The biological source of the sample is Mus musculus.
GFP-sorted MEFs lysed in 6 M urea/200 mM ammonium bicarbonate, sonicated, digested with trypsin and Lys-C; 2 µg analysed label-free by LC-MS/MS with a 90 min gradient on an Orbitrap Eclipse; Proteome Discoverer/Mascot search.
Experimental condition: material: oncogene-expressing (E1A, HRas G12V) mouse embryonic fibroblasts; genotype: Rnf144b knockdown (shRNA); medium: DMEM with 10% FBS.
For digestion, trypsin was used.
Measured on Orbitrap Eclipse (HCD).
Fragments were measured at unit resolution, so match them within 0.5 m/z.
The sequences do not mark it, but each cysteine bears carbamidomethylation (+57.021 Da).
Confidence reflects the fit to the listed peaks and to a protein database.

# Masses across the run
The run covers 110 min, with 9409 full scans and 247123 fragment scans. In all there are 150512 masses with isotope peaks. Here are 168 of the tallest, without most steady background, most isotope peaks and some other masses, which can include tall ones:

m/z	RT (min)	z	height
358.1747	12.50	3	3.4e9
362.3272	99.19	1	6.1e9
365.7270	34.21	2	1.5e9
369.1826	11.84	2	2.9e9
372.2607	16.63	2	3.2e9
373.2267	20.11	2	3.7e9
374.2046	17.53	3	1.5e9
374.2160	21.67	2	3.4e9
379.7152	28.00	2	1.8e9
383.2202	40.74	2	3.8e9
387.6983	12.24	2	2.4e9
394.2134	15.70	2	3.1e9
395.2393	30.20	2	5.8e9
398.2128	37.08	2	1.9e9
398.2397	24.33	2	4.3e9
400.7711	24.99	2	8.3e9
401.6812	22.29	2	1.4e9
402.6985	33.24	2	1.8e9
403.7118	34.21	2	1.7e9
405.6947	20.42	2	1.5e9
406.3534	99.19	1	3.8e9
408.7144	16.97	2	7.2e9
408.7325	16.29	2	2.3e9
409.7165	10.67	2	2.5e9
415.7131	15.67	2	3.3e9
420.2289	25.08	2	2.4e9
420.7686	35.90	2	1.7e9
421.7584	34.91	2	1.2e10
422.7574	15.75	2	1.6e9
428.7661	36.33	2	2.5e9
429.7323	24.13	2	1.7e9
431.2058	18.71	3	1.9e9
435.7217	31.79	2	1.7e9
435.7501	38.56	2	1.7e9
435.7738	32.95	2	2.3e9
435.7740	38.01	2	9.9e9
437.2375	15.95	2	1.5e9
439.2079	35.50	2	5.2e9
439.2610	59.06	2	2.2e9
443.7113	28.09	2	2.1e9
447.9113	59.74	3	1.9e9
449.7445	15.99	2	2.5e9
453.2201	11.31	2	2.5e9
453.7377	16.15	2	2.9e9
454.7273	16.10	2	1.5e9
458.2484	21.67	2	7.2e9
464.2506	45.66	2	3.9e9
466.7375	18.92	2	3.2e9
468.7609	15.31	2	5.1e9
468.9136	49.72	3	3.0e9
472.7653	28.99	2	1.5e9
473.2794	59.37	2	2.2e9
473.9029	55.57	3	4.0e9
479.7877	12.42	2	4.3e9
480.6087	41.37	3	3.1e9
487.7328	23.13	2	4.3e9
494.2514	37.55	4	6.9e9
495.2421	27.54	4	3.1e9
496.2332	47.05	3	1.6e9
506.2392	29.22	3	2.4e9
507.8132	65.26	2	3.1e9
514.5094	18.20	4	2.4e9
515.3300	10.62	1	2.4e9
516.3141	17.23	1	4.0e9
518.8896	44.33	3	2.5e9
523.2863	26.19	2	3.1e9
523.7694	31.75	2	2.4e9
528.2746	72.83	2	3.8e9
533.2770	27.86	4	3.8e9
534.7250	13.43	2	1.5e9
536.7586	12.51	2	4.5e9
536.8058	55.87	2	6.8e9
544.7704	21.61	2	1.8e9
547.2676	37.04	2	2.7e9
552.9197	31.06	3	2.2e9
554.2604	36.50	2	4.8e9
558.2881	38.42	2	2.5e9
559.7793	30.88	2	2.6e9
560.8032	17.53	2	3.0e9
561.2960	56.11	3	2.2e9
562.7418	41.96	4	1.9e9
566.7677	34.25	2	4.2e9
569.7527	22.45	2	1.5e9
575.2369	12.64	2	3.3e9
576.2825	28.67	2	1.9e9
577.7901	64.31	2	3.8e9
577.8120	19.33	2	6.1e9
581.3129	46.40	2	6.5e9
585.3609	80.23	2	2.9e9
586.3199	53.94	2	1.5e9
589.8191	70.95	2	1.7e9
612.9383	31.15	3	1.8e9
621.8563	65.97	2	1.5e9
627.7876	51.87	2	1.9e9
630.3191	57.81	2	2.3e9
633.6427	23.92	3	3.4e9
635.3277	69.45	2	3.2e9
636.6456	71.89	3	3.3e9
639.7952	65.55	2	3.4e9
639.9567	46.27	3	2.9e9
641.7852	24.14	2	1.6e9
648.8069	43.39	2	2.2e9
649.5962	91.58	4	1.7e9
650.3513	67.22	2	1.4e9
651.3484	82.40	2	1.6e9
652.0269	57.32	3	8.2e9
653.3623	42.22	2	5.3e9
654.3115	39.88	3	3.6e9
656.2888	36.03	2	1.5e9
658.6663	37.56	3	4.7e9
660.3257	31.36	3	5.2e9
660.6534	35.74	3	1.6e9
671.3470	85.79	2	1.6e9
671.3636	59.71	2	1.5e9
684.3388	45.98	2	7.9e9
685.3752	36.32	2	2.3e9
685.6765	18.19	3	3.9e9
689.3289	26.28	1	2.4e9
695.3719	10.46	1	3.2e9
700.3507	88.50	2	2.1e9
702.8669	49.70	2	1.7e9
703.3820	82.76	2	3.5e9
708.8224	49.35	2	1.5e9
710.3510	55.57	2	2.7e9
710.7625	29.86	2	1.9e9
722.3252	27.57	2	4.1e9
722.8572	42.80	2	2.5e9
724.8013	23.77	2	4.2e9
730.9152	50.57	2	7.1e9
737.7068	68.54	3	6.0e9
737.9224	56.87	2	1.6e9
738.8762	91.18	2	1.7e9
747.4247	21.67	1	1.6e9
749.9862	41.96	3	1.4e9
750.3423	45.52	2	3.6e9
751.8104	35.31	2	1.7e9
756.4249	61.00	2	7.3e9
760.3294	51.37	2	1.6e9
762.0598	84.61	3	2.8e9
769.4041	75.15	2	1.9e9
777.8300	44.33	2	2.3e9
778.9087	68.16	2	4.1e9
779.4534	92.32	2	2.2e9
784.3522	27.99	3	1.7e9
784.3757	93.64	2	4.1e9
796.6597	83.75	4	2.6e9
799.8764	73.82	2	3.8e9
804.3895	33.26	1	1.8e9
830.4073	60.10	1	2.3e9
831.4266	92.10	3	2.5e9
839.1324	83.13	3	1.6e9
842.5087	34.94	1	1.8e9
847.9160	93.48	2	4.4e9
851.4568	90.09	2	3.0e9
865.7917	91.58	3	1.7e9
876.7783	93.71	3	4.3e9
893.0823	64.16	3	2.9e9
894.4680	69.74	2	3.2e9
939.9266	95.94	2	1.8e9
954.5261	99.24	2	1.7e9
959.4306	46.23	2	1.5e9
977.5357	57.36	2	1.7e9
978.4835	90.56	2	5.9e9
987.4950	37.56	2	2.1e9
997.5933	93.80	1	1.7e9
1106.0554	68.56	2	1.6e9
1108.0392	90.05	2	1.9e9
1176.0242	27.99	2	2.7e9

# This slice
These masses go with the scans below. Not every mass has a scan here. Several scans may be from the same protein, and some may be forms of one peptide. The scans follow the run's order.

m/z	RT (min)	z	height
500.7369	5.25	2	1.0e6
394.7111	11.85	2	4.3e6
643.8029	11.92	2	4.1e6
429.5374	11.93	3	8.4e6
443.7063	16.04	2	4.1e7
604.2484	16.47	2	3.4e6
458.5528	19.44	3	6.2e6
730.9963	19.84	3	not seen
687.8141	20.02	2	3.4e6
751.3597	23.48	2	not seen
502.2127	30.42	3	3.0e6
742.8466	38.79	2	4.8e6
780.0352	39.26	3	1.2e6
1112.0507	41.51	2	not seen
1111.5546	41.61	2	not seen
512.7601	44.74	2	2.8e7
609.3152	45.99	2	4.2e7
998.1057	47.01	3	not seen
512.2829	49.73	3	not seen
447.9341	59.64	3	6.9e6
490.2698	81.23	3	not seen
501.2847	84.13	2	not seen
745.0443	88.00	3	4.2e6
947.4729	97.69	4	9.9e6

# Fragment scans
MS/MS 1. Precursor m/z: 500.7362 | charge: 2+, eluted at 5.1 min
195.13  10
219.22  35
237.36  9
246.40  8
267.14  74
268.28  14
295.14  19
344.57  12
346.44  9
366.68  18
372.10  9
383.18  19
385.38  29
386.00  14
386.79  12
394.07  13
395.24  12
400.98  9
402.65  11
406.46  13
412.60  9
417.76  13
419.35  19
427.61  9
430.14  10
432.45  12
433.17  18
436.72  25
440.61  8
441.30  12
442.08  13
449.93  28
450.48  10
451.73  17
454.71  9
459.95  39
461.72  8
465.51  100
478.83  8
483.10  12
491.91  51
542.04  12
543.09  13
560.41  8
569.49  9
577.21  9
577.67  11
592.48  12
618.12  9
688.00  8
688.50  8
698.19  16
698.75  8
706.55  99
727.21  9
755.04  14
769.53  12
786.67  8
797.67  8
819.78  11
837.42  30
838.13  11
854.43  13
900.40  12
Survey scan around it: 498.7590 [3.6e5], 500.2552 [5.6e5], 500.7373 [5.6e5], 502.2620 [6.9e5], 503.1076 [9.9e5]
Peak labels:
246.40: y2
383.18: y3
577.21: y5
706.55: y6
837.42: y7
295.14: b2
618.12: b5
854.43: b7
267.14: a2
491.91: p-18^2+
Putative IDs: {"YMEGHHVK": "80%"}
Source protein: Mitochondrial import inner membrane translocase subunit TIM50 (Timm50, Q9D880), if the peptide is right

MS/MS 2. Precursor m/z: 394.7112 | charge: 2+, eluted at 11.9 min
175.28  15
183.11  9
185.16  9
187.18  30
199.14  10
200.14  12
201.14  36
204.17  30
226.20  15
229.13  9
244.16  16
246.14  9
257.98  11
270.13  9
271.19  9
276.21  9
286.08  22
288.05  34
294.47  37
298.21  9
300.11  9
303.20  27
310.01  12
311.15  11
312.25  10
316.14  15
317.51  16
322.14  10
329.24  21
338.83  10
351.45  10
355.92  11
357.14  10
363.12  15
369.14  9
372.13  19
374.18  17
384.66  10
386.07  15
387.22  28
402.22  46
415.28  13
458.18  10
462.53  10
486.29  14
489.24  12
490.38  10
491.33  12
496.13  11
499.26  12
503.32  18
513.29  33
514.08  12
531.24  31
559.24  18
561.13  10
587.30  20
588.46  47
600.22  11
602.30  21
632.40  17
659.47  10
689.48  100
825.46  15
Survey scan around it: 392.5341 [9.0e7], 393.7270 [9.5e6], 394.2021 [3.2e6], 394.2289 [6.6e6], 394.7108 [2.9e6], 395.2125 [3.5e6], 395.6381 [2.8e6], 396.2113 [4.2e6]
Peak labels:
204.17: y2
303.20: y3
374.18: y4
503.32: y5
632.40: y6
689.48: y7
286.08: b3
415.28: b4
486.29: b5
187.18: y2-17
Putative IDs: {"VGEEAVGK": "99%"}
Source protein: Zinc finger protein 687 (Znf687, Q9D2D7)

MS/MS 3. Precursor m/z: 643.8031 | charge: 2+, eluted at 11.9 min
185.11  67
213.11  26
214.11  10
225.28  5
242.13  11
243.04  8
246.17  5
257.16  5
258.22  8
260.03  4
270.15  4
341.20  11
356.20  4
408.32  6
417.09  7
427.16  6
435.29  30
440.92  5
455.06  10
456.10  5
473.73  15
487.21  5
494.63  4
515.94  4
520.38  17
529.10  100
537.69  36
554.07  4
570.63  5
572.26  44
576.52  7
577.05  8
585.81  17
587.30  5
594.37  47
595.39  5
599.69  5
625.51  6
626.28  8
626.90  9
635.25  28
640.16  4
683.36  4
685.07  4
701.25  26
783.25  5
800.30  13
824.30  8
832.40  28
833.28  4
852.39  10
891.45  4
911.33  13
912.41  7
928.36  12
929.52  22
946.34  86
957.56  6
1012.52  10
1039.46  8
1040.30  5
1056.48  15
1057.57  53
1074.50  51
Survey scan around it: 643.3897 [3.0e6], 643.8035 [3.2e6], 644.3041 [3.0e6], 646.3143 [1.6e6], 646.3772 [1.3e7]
Peak labels:
435.29: y3
572.26: y4
701.25: y5
832.40: y6
946.34: y7
473.73: y7^2+
1074.50: y8
537.69: y8^2+
594.37: y9^2+
213.11: b2
341.20: b3
852.39: b7
1012.52: b8
257.16: y2-18
258.22: y2-17
683.36: y5-18
928.36: y7-18
1056.48: y8-18
185.11: a2
833.28: y6 isotope
Putative IDs: {"VLQNMEHCQK": "99%"}
Source protein: Protein SAAL1 (Saal1, Q9D2C2)

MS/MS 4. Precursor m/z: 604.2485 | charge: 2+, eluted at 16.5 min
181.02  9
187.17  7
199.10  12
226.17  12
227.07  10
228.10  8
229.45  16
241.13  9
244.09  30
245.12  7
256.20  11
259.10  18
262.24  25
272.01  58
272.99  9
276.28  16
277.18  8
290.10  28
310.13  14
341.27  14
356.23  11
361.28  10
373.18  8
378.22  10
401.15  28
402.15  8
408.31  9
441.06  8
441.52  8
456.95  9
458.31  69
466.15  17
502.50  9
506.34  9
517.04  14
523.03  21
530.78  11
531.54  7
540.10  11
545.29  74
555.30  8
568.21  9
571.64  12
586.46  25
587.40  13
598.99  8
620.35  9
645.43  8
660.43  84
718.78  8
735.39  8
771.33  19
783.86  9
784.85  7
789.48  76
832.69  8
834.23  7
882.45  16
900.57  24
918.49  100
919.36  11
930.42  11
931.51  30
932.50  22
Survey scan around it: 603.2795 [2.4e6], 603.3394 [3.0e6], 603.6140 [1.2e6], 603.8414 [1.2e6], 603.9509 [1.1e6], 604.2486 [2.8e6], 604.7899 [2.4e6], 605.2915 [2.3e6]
Peak labels:
262.24: y2
361.28: y3
458.31: y4
545.29: y5
660.43: y6
789.48: y7
918.49: y8
290.10: b2
401.15: b3-18
645.43: b5-18
402.15: b3-18 isotope
919.36: y8 isotope
Putative IDs: {"ECEEDSPVSR": "99%"}
Source protein: Kinesin family member 13B (Kif13b, A0A286YCV9)

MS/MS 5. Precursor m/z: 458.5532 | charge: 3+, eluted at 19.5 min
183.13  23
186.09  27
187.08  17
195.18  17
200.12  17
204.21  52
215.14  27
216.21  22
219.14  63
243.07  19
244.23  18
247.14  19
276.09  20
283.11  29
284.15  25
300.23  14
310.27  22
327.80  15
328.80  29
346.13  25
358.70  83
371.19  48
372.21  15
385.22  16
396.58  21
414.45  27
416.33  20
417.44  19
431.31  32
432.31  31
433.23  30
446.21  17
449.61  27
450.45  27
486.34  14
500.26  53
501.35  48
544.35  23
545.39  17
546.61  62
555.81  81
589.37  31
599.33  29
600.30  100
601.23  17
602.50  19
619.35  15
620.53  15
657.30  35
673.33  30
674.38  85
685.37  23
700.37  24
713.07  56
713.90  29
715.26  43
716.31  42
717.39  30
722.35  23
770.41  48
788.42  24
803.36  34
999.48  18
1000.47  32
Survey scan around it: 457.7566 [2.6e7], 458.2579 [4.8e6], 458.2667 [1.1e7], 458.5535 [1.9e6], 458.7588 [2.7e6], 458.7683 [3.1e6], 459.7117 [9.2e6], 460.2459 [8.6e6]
Peak labels:
371.19: y3
186.09: y3^2+
486.34: y4
600.30: y5
715.26: y6
999.48: y9
500.26: y9^2+
247.14: b2
219.14: a2
372.21: y3 isotope
601.23: y5 isotope
Putative IDs: {"VFQGNLDNN(deam)SHK": "70%", "VFQGNLDN(deam)NSHK": "25%"}
Same sequence; the site is what is uncertain.
Source protein: Lactadherin (Mfge8, P21956)

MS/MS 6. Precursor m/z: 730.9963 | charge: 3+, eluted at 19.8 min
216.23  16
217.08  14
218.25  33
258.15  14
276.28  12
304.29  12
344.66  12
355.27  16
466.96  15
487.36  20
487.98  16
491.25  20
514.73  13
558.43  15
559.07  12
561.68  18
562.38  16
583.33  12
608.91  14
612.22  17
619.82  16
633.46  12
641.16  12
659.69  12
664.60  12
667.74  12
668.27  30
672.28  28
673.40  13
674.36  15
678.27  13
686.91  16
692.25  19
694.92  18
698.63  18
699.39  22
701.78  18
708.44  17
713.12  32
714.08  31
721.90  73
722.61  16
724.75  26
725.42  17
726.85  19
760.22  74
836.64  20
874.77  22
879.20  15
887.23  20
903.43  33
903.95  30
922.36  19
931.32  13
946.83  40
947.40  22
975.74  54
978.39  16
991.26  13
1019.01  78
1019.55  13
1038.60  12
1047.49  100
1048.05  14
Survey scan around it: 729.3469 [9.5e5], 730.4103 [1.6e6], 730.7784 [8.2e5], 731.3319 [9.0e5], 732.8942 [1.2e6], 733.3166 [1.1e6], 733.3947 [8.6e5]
Peak labels:
218.25: y2
874.77: y8
608.91: y11^2+
903.43: y18^2+
946.83: y19^2+
975.74: y20^2+
1019.01: y21^2+
1047.49: y22^2+
672.28: b9
659.69: b15^2+
931.32: b20^2+
725.42: p-18^3+
673.40: b9 isotope
Putative IDs: {"PGSGSGGGDSSEREGPEETSLAK": "99%"}
Source protein: Protein FAM83H (Fam83h, Q148V8)

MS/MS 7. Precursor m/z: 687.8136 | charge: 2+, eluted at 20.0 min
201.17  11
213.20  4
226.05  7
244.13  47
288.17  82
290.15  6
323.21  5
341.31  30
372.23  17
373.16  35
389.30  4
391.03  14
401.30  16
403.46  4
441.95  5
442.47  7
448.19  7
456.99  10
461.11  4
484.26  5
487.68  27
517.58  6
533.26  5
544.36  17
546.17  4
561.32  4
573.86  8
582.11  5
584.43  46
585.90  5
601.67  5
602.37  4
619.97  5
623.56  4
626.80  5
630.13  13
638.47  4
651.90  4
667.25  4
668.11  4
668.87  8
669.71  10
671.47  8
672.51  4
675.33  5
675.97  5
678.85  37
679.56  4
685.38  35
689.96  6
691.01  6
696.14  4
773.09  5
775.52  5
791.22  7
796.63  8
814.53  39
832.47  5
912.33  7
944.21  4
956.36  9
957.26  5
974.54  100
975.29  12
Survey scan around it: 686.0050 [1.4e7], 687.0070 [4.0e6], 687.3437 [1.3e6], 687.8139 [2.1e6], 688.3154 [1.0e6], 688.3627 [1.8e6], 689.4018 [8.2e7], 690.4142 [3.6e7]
Peak labels:
244.13: y2
372.23: y3
584.43: y5
685.38: y6
814.53: y7
974.54: y8
288.17: b3
401.30: b4
561.32: b5
791.22: b7
796.63: y7-18
373.16: a4
533.26: a5
487.68: y8^2+ or y4
544.36: b5-17 or y9^2+
678.85: p-18^2+
Putative IDs: {"N(deam)GDICETPDKPK": "99%"}
Source protein: Survival motor neuron protein (Smn1, P97801)

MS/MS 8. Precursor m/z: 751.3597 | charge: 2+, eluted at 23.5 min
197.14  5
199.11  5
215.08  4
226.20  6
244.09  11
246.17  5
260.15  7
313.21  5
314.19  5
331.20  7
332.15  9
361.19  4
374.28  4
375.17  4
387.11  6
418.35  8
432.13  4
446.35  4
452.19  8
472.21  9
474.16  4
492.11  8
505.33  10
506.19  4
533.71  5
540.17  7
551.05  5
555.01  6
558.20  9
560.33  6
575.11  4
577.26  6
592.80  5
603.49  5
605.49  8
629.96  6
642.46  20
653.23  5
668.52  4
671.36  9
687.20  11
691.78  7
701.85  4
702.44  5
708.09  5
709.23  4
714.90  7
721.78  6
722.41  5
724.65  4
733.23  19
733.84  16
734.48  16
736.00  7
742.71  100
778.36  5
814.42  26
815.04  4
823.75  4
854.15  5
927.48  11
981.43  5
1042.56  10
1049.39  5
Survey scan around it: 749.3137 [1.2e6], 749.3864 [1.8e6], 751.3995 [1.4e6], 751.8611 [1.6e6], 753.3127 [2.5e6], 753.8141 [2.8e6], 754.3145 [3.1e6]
Peak labels:
260.15: y2
418.35: y4
505.33: y5
642.46: y6
814.42: y8
927.48: y9
1042.56: y10
687.20: y13^2+
244.09: b2
575.11: b5
226.20: b2-18
558.20: b5-17
671.36: b6-17
432.13: a4
742.71: p-18^2+
506.19: y5 isotope
Putative IDs: {"QDSEDLATHSSALK": "99%"}
Source protein: E3 ubiquitin-protein ligase BRE1A (Rnf20, Q5DTM8)

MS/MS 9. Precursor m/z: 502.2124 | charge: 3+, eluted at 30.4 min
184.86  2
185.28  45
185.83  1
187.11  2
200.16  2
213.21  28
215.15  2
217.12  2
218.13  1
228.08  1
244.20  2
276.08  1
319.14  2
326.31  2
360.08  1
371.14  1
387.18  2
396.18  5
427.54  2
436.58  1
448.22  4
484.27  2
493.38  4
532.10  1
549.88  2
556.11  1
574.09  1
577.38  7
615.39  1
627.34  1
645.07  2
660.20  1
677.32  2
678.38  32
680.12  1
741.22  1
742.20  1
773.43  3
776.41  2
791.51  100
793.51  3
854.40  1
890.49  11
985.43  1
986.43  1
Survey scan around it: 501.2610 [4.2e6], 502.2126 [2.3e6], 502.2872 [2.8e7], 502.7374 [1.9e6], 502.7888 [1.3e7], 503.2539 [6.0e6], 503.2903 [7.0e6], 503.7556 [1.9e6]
Peak labels: none
Putative IDs: {"DCMLMSQHEEPK": "90%"}
Source protein: Importin-11 (Ipo11, Q8K2V6)

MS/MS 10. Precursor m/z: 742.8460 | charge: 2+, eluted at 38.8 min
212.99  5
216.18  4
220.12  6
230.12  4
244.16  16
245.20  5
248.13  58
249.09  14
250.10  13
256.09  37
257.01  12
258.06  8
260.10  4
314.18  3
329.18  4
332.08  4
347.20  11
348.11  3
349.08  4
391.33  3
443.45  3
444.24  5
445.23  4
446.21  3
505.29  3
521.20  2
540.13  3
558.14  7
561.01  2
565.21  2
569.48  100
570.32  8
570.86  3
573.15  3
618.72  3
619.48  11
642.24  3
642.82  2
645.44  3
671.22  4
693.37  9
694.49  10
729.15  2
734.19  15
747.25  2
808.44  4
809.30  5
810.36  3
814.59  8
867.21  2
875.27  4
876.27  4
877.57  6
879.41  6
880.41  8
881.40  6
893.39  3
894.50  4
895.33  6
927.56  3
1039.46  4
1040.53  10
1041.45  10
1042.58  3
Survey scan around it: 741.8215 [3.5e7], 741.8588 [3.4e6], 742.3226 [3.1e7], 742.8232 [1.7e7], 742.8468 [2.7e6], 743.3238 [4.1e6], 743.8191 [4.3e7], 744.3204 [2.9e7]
Against scan 8, this peptide measures about 17.03 Da lighter. The peaks in common include scan 8's y2, y5, y6, y8 and y9. Moved by the same mass: scan 8's b5 to 558.14.
Peak labels:
260.10: y2
505.29: y5
642.24: y6
814.59: y8
927.56: y9
558.14: b5
671.22: b6
540.13: b5-18
734.19: p-18^2+
Putative IDs: {"(pyro)-QDSEDLATHSSALK": "95%"}
Source protein: E3 ubiquitin-protein ligase BRE1A (Rnf20, Q5DTM8)

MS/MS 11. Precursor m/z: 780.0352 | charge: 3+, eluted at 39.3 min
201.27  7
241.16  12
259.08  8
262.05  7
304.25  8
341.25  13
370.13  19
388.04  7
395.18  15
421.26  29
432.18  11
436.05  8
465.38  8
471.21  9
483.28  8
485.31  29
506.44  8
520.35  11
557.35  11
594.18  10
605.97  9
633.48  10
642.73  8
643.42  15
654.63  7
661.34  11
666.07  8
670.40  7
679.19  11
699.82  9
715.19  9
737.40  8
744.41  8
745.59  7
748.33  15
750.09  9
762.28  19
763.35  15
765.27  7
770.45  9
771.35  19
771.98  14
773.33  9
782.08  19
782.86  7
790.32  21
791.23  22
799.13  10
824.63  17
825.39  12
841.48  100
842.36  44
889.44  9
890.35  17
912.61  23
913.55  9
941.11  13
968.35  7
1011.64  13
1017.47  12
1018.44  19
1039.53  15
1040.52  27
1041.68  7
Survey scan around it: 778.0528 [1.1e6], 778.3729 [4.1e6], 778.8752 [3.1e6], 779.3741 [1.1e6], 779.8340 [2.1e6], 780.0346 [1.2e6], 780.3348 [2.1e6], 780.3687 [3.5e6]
Peak labels:
485.31: y5
643.42: y7
744.41: y8
841.48: y9
421.26: y9^2+
912.61: y10
770.45: y17^2+
259.08: b2
388.04: b3
670.40: b7
370.13: b3-18
771.35: a8
1040.52: y11 or y23^2+
842.36: y9 isotope
913.55: y10 isotope
Putative IDs: {"EEEAPGGEAAASQAQAPTSAPGGVR": "90%"}
Source protein: DNA polymerase epsilon subunit 4 (Pole4, Q9CQ36)

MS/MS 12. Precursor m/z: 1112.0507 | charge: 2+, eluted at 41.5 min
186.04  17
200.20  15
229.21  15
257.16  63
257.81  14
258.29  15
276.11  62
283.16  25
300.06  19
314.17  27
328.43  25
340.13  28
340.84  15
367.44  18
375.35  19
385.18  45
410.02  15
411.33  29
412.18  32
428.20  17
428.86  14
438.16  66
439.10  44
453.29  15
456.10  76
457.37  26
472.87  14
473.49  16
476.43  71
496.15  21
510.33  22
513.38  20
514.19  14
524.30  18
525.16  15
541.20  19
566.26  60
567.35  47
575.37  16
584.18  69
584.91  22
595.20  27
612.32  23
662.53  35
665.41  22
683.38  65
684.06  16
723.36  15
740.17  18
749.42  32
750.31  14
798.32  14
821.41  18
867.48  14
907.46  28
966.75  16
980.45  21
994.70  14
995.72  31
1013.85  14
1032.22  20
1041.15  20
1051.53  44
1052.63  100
Peak labels:
276.11: y2
375.35: y3
476.43: y4
575.37: y5
662.53: y6
749.42: y7
907.46: y9
1051.53: y11
200.20: b3
257.16: b4
385.18: b6
456.10: b7
584.18: b8
683.38: b9
438.16: b7-18
566.26: b8-18
665.41: b9-18
723.36: b10-17
867.48: b12-17
980.45: b13-17
229.21: a4
428.20: a7
750.31: y7 isotope
Putative IDs: {"AAGGAGAQVGGSISSGSSASSVTVTR picked at isotope +1": "85%"}
Source protein: Prelamin-A/C (Lmna, P48678)

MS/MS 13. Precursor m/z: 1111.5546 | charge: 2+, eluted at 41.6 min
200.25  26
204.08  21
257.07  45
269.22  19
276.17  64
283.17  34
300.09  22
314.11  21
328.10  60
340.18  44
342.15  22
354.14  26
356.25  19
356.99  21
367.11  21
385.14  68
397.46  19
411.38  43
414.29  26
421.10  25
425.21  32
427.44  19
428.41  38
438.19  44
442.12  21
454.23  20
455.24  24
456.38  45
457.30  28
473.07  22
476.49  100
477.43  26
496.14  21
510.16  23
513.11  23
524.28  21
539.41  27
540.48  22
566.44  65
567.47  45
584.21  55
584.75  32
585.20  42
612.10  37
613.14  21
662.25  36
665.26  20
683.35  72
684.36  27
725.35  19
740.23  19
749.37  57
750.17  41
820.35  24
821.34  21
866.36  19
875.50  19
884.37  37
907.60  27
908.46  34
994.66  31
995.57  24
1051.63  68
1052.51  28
Peak labels:
276.17: y2
662.25: y6
749.37: y7
820.35: y8
994.66: y10
1051.63: y11
257.07: b4
328.10: b5
385.14: b6
584.21: b8
683.35: b9
740.23: b10
884.37: b12
367.11: b6-18
438.19: b7-18
665.26: b9-18
866.36: b12-18
300.09: a5
684.36: b9 isotope
995.57: y10 isotope
1052.51: y11 isotope
Putative IDs: {"AAGGAGAQVGGSISSGSSASSVTVTR": "99%"}
Source protein: Prelamin-A/C (Lmna, P48678)

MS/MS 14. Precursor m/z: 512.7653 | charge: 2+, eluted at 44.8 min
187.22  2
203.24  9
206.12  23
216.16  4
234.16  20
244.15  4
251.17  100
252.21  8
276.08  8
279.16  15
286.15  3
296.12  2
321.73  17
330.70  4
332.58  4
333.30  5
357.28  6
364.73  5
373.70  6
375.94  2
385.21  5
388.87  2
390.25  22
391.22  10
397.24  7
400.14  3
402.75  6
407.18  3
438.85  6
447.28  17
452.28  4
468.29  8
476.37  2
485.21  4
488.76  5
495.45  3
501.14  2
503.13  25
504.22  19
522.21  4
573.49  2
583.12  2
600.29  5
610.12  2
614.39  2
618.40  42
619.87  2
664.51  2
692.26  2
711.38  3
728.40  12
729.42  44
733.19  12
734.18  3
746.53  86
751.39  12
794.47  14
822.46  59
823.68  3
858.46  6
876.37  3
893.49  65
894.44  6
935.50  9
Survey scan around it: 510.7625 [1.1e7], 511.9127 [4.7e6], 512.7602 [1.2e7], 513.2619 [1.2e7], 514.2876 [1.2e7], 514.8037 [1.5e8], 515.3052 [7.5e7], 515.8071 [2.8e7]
Peak labels:
234.16: y2
333.30: y3
390.25: y4
618.40: y6
746.53: y7
373.70: y7^2+
893.49: y8
447.28: y8^2+
279.16: b2
407.18: b3
522.21: b4
692.26: b6
216.16: y2-18
600.29: y6-18
728.40: y7-18
729.42: y7-17
251.17: a2
894.44: y8 isotope
Putative IDs: {"MFQDIGVSK": "90%", "MAASAALFSR": "10%"}
Different peptides fit this precursor.
Source protein: Cullin-1 (Cul1, Q9WTX6)

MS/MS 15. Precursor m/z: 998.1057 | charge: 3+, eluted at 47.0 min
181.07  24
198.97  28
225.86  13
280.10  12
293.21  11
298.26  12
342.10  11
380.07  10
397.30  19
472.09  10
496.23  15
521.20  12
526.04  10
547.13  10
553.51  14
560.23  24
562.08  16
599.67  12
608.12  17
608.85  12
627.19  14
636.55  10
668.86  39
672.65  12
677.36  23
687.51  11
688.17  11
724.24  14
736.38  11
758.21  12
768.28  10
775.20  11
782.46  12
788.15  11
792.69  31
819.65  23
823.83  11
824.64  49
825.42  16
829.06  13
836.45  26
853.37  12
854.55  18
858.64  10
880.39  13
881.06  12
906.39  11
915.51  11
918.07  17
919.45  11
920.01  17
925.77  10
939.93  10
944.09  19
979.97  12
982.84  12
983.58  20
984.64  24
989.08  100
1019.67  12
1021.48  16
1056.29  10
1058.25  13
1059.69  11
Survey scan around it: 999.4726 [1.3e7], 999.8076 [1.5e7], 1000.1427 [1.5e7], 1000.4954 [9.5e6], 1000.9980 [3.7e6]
Peak labels:
677.36: y5
792.69: y6
1021.48: y8
823.83: y14^2+
782.46: b7
Putative IDs: {"KPENPSESDTEEPTICGPTQDDFHMK picked at isotope +3": "75%"}
Source protein: Protein SAAL1 (Saal1, Q9D2C2), if the peptide is right

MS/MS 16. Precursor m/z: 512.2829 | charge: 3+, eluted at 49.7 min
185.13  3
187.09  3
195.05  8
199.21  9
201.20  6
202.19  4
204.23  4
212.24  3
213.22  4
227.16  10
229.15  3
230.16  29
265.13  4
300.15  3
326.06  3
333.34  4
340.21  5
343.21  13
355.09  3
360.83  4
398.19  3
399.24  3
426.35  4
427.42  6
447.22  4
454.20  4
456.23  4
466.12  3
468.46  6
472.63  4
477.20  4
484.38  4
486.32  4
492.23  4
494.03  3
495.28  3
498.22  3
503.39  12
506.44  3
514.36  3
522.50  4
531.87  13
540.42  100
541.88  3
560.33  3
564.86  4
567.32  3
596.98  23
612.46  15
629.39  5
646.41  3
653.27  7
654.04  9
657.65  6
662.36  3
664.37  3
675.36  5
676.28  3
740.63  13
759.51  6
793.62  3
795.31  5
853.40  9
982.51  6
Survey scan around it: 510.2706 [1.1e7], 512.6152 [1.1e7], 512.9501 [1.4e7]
Peak labels:
426.35: y3
612.46: y5
740.63: y6
853.40: y7
427.42: y7^2+
982.51: y8
540.42: y9^2+
596.98: y10^2+
230.16: b2
343.21: b3
456.23: b4
495.28: y4-18
Putative IDs: {"TQLLPELQVSHNR": "99%"}
Source protein: Importin-11 (Ipo11, Q8K2V6)

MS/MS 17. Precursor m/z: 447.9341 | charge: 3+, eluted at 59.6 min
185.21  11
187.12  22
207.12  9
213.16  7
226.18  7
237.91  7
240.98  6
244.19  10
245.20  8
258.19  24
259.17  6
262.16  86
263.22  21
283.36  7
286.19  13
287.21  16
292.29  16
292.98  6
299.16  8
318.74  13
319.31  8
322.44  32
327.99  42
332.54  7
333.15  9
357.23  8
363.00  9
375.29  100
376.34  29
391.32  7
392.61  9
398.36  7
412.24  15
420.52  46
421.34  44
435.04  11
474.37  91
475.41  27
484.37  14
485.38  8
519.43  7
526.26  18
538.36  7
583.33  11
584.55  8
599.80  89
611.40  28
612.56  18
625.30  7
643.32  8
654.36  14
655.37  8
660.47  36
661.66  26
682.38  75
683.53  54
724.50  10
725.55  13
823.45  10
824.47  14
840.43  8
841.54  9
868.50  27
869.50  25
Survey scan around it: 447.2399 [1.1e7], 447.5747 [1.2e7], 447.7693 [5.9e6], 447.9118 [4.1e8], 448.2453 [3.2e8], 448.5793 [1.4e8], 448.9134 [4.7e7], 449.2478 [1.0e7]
Peak labels:
262.16: y2
375.29: y3
185.21: b2
299.16: b3
526.26: b5
583.33: b6
292.29: b6^2+
654.36: b7
327.99: b7^2+
725.55: b8
484.37: b10^2+
244.19: y2-18
357.23: y3-18
283.36: b6-18^2+
318.74: b7-18^2+
376.34: y3 isotope
655.37: b7 isotope
Putative IDs: {"LANKVGAAEIISR": "99%"}
Source protein: Splicing factor 3B subunit 1 (Sf3b1, Q99NB9)

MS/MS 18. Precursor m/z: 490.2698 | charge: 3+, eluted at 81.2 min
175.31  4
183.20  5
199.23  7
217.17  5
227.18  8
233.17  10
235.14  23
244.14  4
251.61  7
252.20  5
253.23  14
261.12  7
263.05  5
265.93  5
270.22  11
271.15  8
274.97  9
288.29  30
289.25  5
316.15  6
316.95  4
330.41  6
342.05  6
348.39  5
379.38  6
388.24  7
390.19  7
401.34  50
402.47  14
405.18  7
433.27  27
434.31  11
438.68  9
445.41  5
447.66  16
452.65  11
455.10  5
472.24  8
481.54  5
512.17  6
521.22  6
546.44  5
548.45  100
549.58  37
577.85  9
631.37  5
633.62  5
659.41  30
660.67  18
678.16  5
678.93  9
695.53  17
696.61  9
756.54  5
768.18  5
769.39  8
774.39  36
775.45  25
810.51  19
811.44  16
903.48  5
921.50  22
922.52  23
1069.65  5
Peak labels:
175.31: y1
288.29: y2
401.34: y3
548.45: y4
274.97: y4^2+
695.53: y5
348.39: y5^2+
810.51: y6
270.22: b2
433.27: b3
217.17: b3^2+
659.41: b5
330.41: b5^2+
774.39: b6
921.50: b7
922.52: y7-17
252.20: b2-18
253.23: b2-17
903.48: b7-18
402.47: y3 isotope
549.58: y4 isotope
696.61: y5 isotope
Putative IDs: {"IRYPEN(deam)FFLLR": "99%"}
Source protein: Serine/threonine-protein phosphatase PP1-alpha catalytic subunit (Ppp1ca, P62137)

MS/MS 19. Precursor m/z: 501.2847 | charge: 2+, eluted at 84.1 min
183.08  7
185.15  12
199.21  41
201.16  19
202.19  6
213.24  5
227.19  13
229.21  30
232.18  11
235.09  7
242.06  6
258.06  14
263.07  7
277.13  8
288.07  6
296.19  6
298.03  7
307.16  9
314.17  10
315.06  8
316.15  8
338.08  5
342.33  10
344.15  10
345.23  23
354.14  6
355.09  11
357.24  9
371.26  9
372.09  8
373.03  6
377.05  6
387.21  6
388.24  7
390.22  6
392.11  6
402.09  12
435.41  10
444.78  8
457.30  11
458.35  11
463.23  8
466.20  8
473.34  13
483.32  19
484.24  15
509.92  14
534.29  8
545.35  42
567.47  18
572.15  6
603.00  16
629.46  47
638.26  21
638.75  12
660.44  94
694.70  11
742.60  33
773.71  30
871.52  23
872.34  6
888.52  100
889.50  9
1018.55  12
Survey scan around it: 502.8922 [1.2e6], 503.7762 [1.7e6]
Peak labels:
232.18: y2
345.23: y3
458.35: y4
545.35: y5
660.44: y6
387.21: y7^2+
888.52: y8
444.78: y8^2+
229.21: b2
342.33: b3
457.30: b4
871.52: y8-17
201.16: a2
314.17: a3
872.34: y8-17 isotope
889.50: y8 isotope
Putative IDs: {"LN(deam)LDSIIGR": "99%"}
Source protein: Serine/threonine-protein phosphatase PP1-alpha catalytic subunit (Ppp1ca, P62137)

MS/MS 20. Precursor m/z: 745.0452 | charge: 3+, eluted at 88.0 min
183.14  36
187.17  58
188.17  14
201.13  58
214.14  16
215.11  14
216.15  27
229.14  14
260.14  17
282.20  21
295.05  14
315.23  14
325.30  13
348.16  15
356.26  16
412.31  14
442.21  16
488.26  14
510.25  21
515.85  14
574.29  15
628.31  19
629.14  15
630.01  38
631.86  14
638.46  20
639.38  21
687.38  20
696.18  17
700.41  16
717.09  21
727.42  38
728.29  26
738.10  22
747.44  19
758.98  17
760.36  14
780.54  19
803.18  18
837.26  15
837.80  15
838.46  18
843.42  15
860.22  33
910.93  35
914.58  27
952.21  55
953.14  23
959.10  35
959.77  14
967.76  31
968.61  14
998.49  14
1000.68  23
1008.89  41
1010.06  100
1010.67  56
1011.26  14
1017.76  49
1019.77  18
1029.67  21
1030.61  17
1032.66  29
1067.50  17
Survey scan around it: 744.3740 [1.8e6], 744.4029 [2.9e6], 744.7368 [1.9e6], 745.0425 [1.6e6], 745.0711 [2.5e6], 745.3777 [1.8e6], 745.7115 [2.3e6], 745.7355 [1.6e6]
Peak labels:
260.14: y2
187.17: y3^2+
510.25: y4
638.46: y5
914.58: y7
1029.67: y8
803.18: y13^2+
860.22: y14^2+
910.93: y15^2+
967.76: y16^2+
1067.50: y18^2+
201.13: b2
760.36: b7
356.26: y3-17
183.14: b2-18
282.20: b3-18
843.42: b8-18
1030.61: y8 isotope
Putative IDs: {"VTVNTNMTDLN(deam)DYLQHILK": "55%", "VTVNTN(deam)MTDLNDYLQHILK": "25%", "VTVN(deam)TNMTDLNDYLQHILK": "5%"}
Same sequence; the site is what is uncertain.
Source protein: Coatomer subunit beta (Copb1, Q9JIF7)

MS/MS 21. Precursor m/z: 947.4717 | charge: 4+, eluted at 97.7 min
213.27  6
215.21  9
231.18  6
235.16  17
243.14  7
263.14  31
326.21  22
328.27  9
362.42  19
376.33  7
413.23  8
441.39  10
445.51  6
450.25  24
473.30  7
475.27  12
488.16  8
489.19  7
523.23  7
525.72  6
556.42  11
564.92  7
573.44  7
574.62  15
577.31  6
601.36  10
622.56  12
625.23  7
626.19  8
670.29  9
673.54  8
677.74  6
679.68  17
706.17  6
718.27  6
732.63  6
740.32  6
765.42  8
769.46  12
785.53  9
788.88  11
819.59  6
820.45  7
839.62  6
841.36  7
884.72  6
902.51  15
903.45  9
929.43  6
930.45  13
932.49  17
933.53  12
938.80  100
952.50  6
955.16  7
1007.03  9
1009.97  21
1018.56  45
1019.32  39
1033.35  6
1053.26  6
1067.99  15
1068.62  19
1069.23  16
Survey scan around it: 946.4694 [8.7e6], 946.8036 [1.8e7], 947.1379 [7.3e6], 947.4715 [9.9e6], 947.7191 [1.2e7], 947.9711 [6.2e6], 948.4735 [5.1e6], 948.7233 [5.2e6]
Peak labels:
450.25: y3
765.42: y6
902.51: y7
839.62: y14^2+
938.80: y16^2+
1018.56: y17^2+
679.68: y17^3+
1067.99: y18^2+
1007.03: y25^3+
263.14: b2
475.27: b4
769.46: b6
932.49: b7
929.43: y16-18^2+
235.16: a2
903.45: y7 isotope
933.53: b7 isotope
Putative IDs: {"YVVLFFYPLDFTFVCPTEIIAFSDHAEDFRK": "99%"}
Source protein: Peroxiredoxin-2 (Prdx2, Q61171)

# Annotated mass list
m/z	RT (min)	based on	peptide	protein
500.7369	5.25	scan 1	YMEGHHVK (uncertain)	Timm50, if the peptide is right
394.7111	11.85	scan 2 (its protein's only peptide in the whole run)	VGEEAVGK	Znf687 (rests on one peptide)
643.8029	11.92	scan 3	VLQNMEHCQK	Saal1
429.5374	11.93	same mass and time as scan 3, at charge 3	VLQNMEHCQK	Saal1
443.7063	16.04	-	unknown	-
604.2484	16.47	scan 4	ECEEDSPVSR	Kif13b
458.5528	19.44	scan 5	VFQGNLDNN(deam)SHK (site uncertain)	Mfge8
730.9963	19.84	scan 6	PGSGSGGGDSSEREGPEETSLAK	Fam83h
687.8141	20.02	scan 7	N(deam)GDICETPDKPK	Smn1
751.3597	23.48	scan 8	QDSEDLATHSSALK	Rnf20
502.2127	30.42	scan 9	DCMLMSQHEEPK	Ipo11
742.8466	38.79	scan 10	(pyro)-QDSEDLATHSSALK	Rnf20
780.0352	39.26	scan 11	EEEAPGGEAAASQAQAPTSAPGGVR	Pole4
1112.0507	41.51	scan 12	AAGGAGAQVGGSISSGSSASSVTVTR picked at isotope +1	Lmna
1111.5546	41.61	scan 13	AAGGAGAQVGGSISSGSSASSVTVTR	Lmna
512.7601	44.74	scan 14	MFQDIGVSK	Cul1
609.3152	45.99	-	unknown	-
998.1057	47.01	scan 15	KPENPSESDTEEPTICGPTQDDFHMK picked at isotope +3 (uncertain)	Saal1, if the peptide is right
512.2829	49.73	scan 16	TQLLPELQVSHNR	Ipo11
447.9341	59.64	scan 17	LANKVGAAEIISR	Sf3b1
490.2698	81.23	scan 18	IRYPEN(deam)FFLLR	Ppp1ca
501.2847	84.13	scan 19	LN(deam)LDSIIGR	Ppp1ca
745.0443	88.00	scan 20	VTVNTNMTDLN(deam)DYLQHILK (site uncertain)	Copb1
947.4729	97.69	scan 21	YVVLFFYPLDFTFVCPTEIIAFSDHAEDFRK	Prdx2

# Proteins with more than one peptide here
- Scans 9 and 16: 2 peptides of Importin-11 (Ipo11, Q8K2V6). These scans cover residues 476-488 and 893-904 of its 975 residues.
- Scans 18 and 19: 2 peptides of Serine/threonine-protein phosphatase PP1-alpha catalytic subunit (Ppp1ca, P62137). These scans cover residues 7-15 and 112-122 of its 330 residues.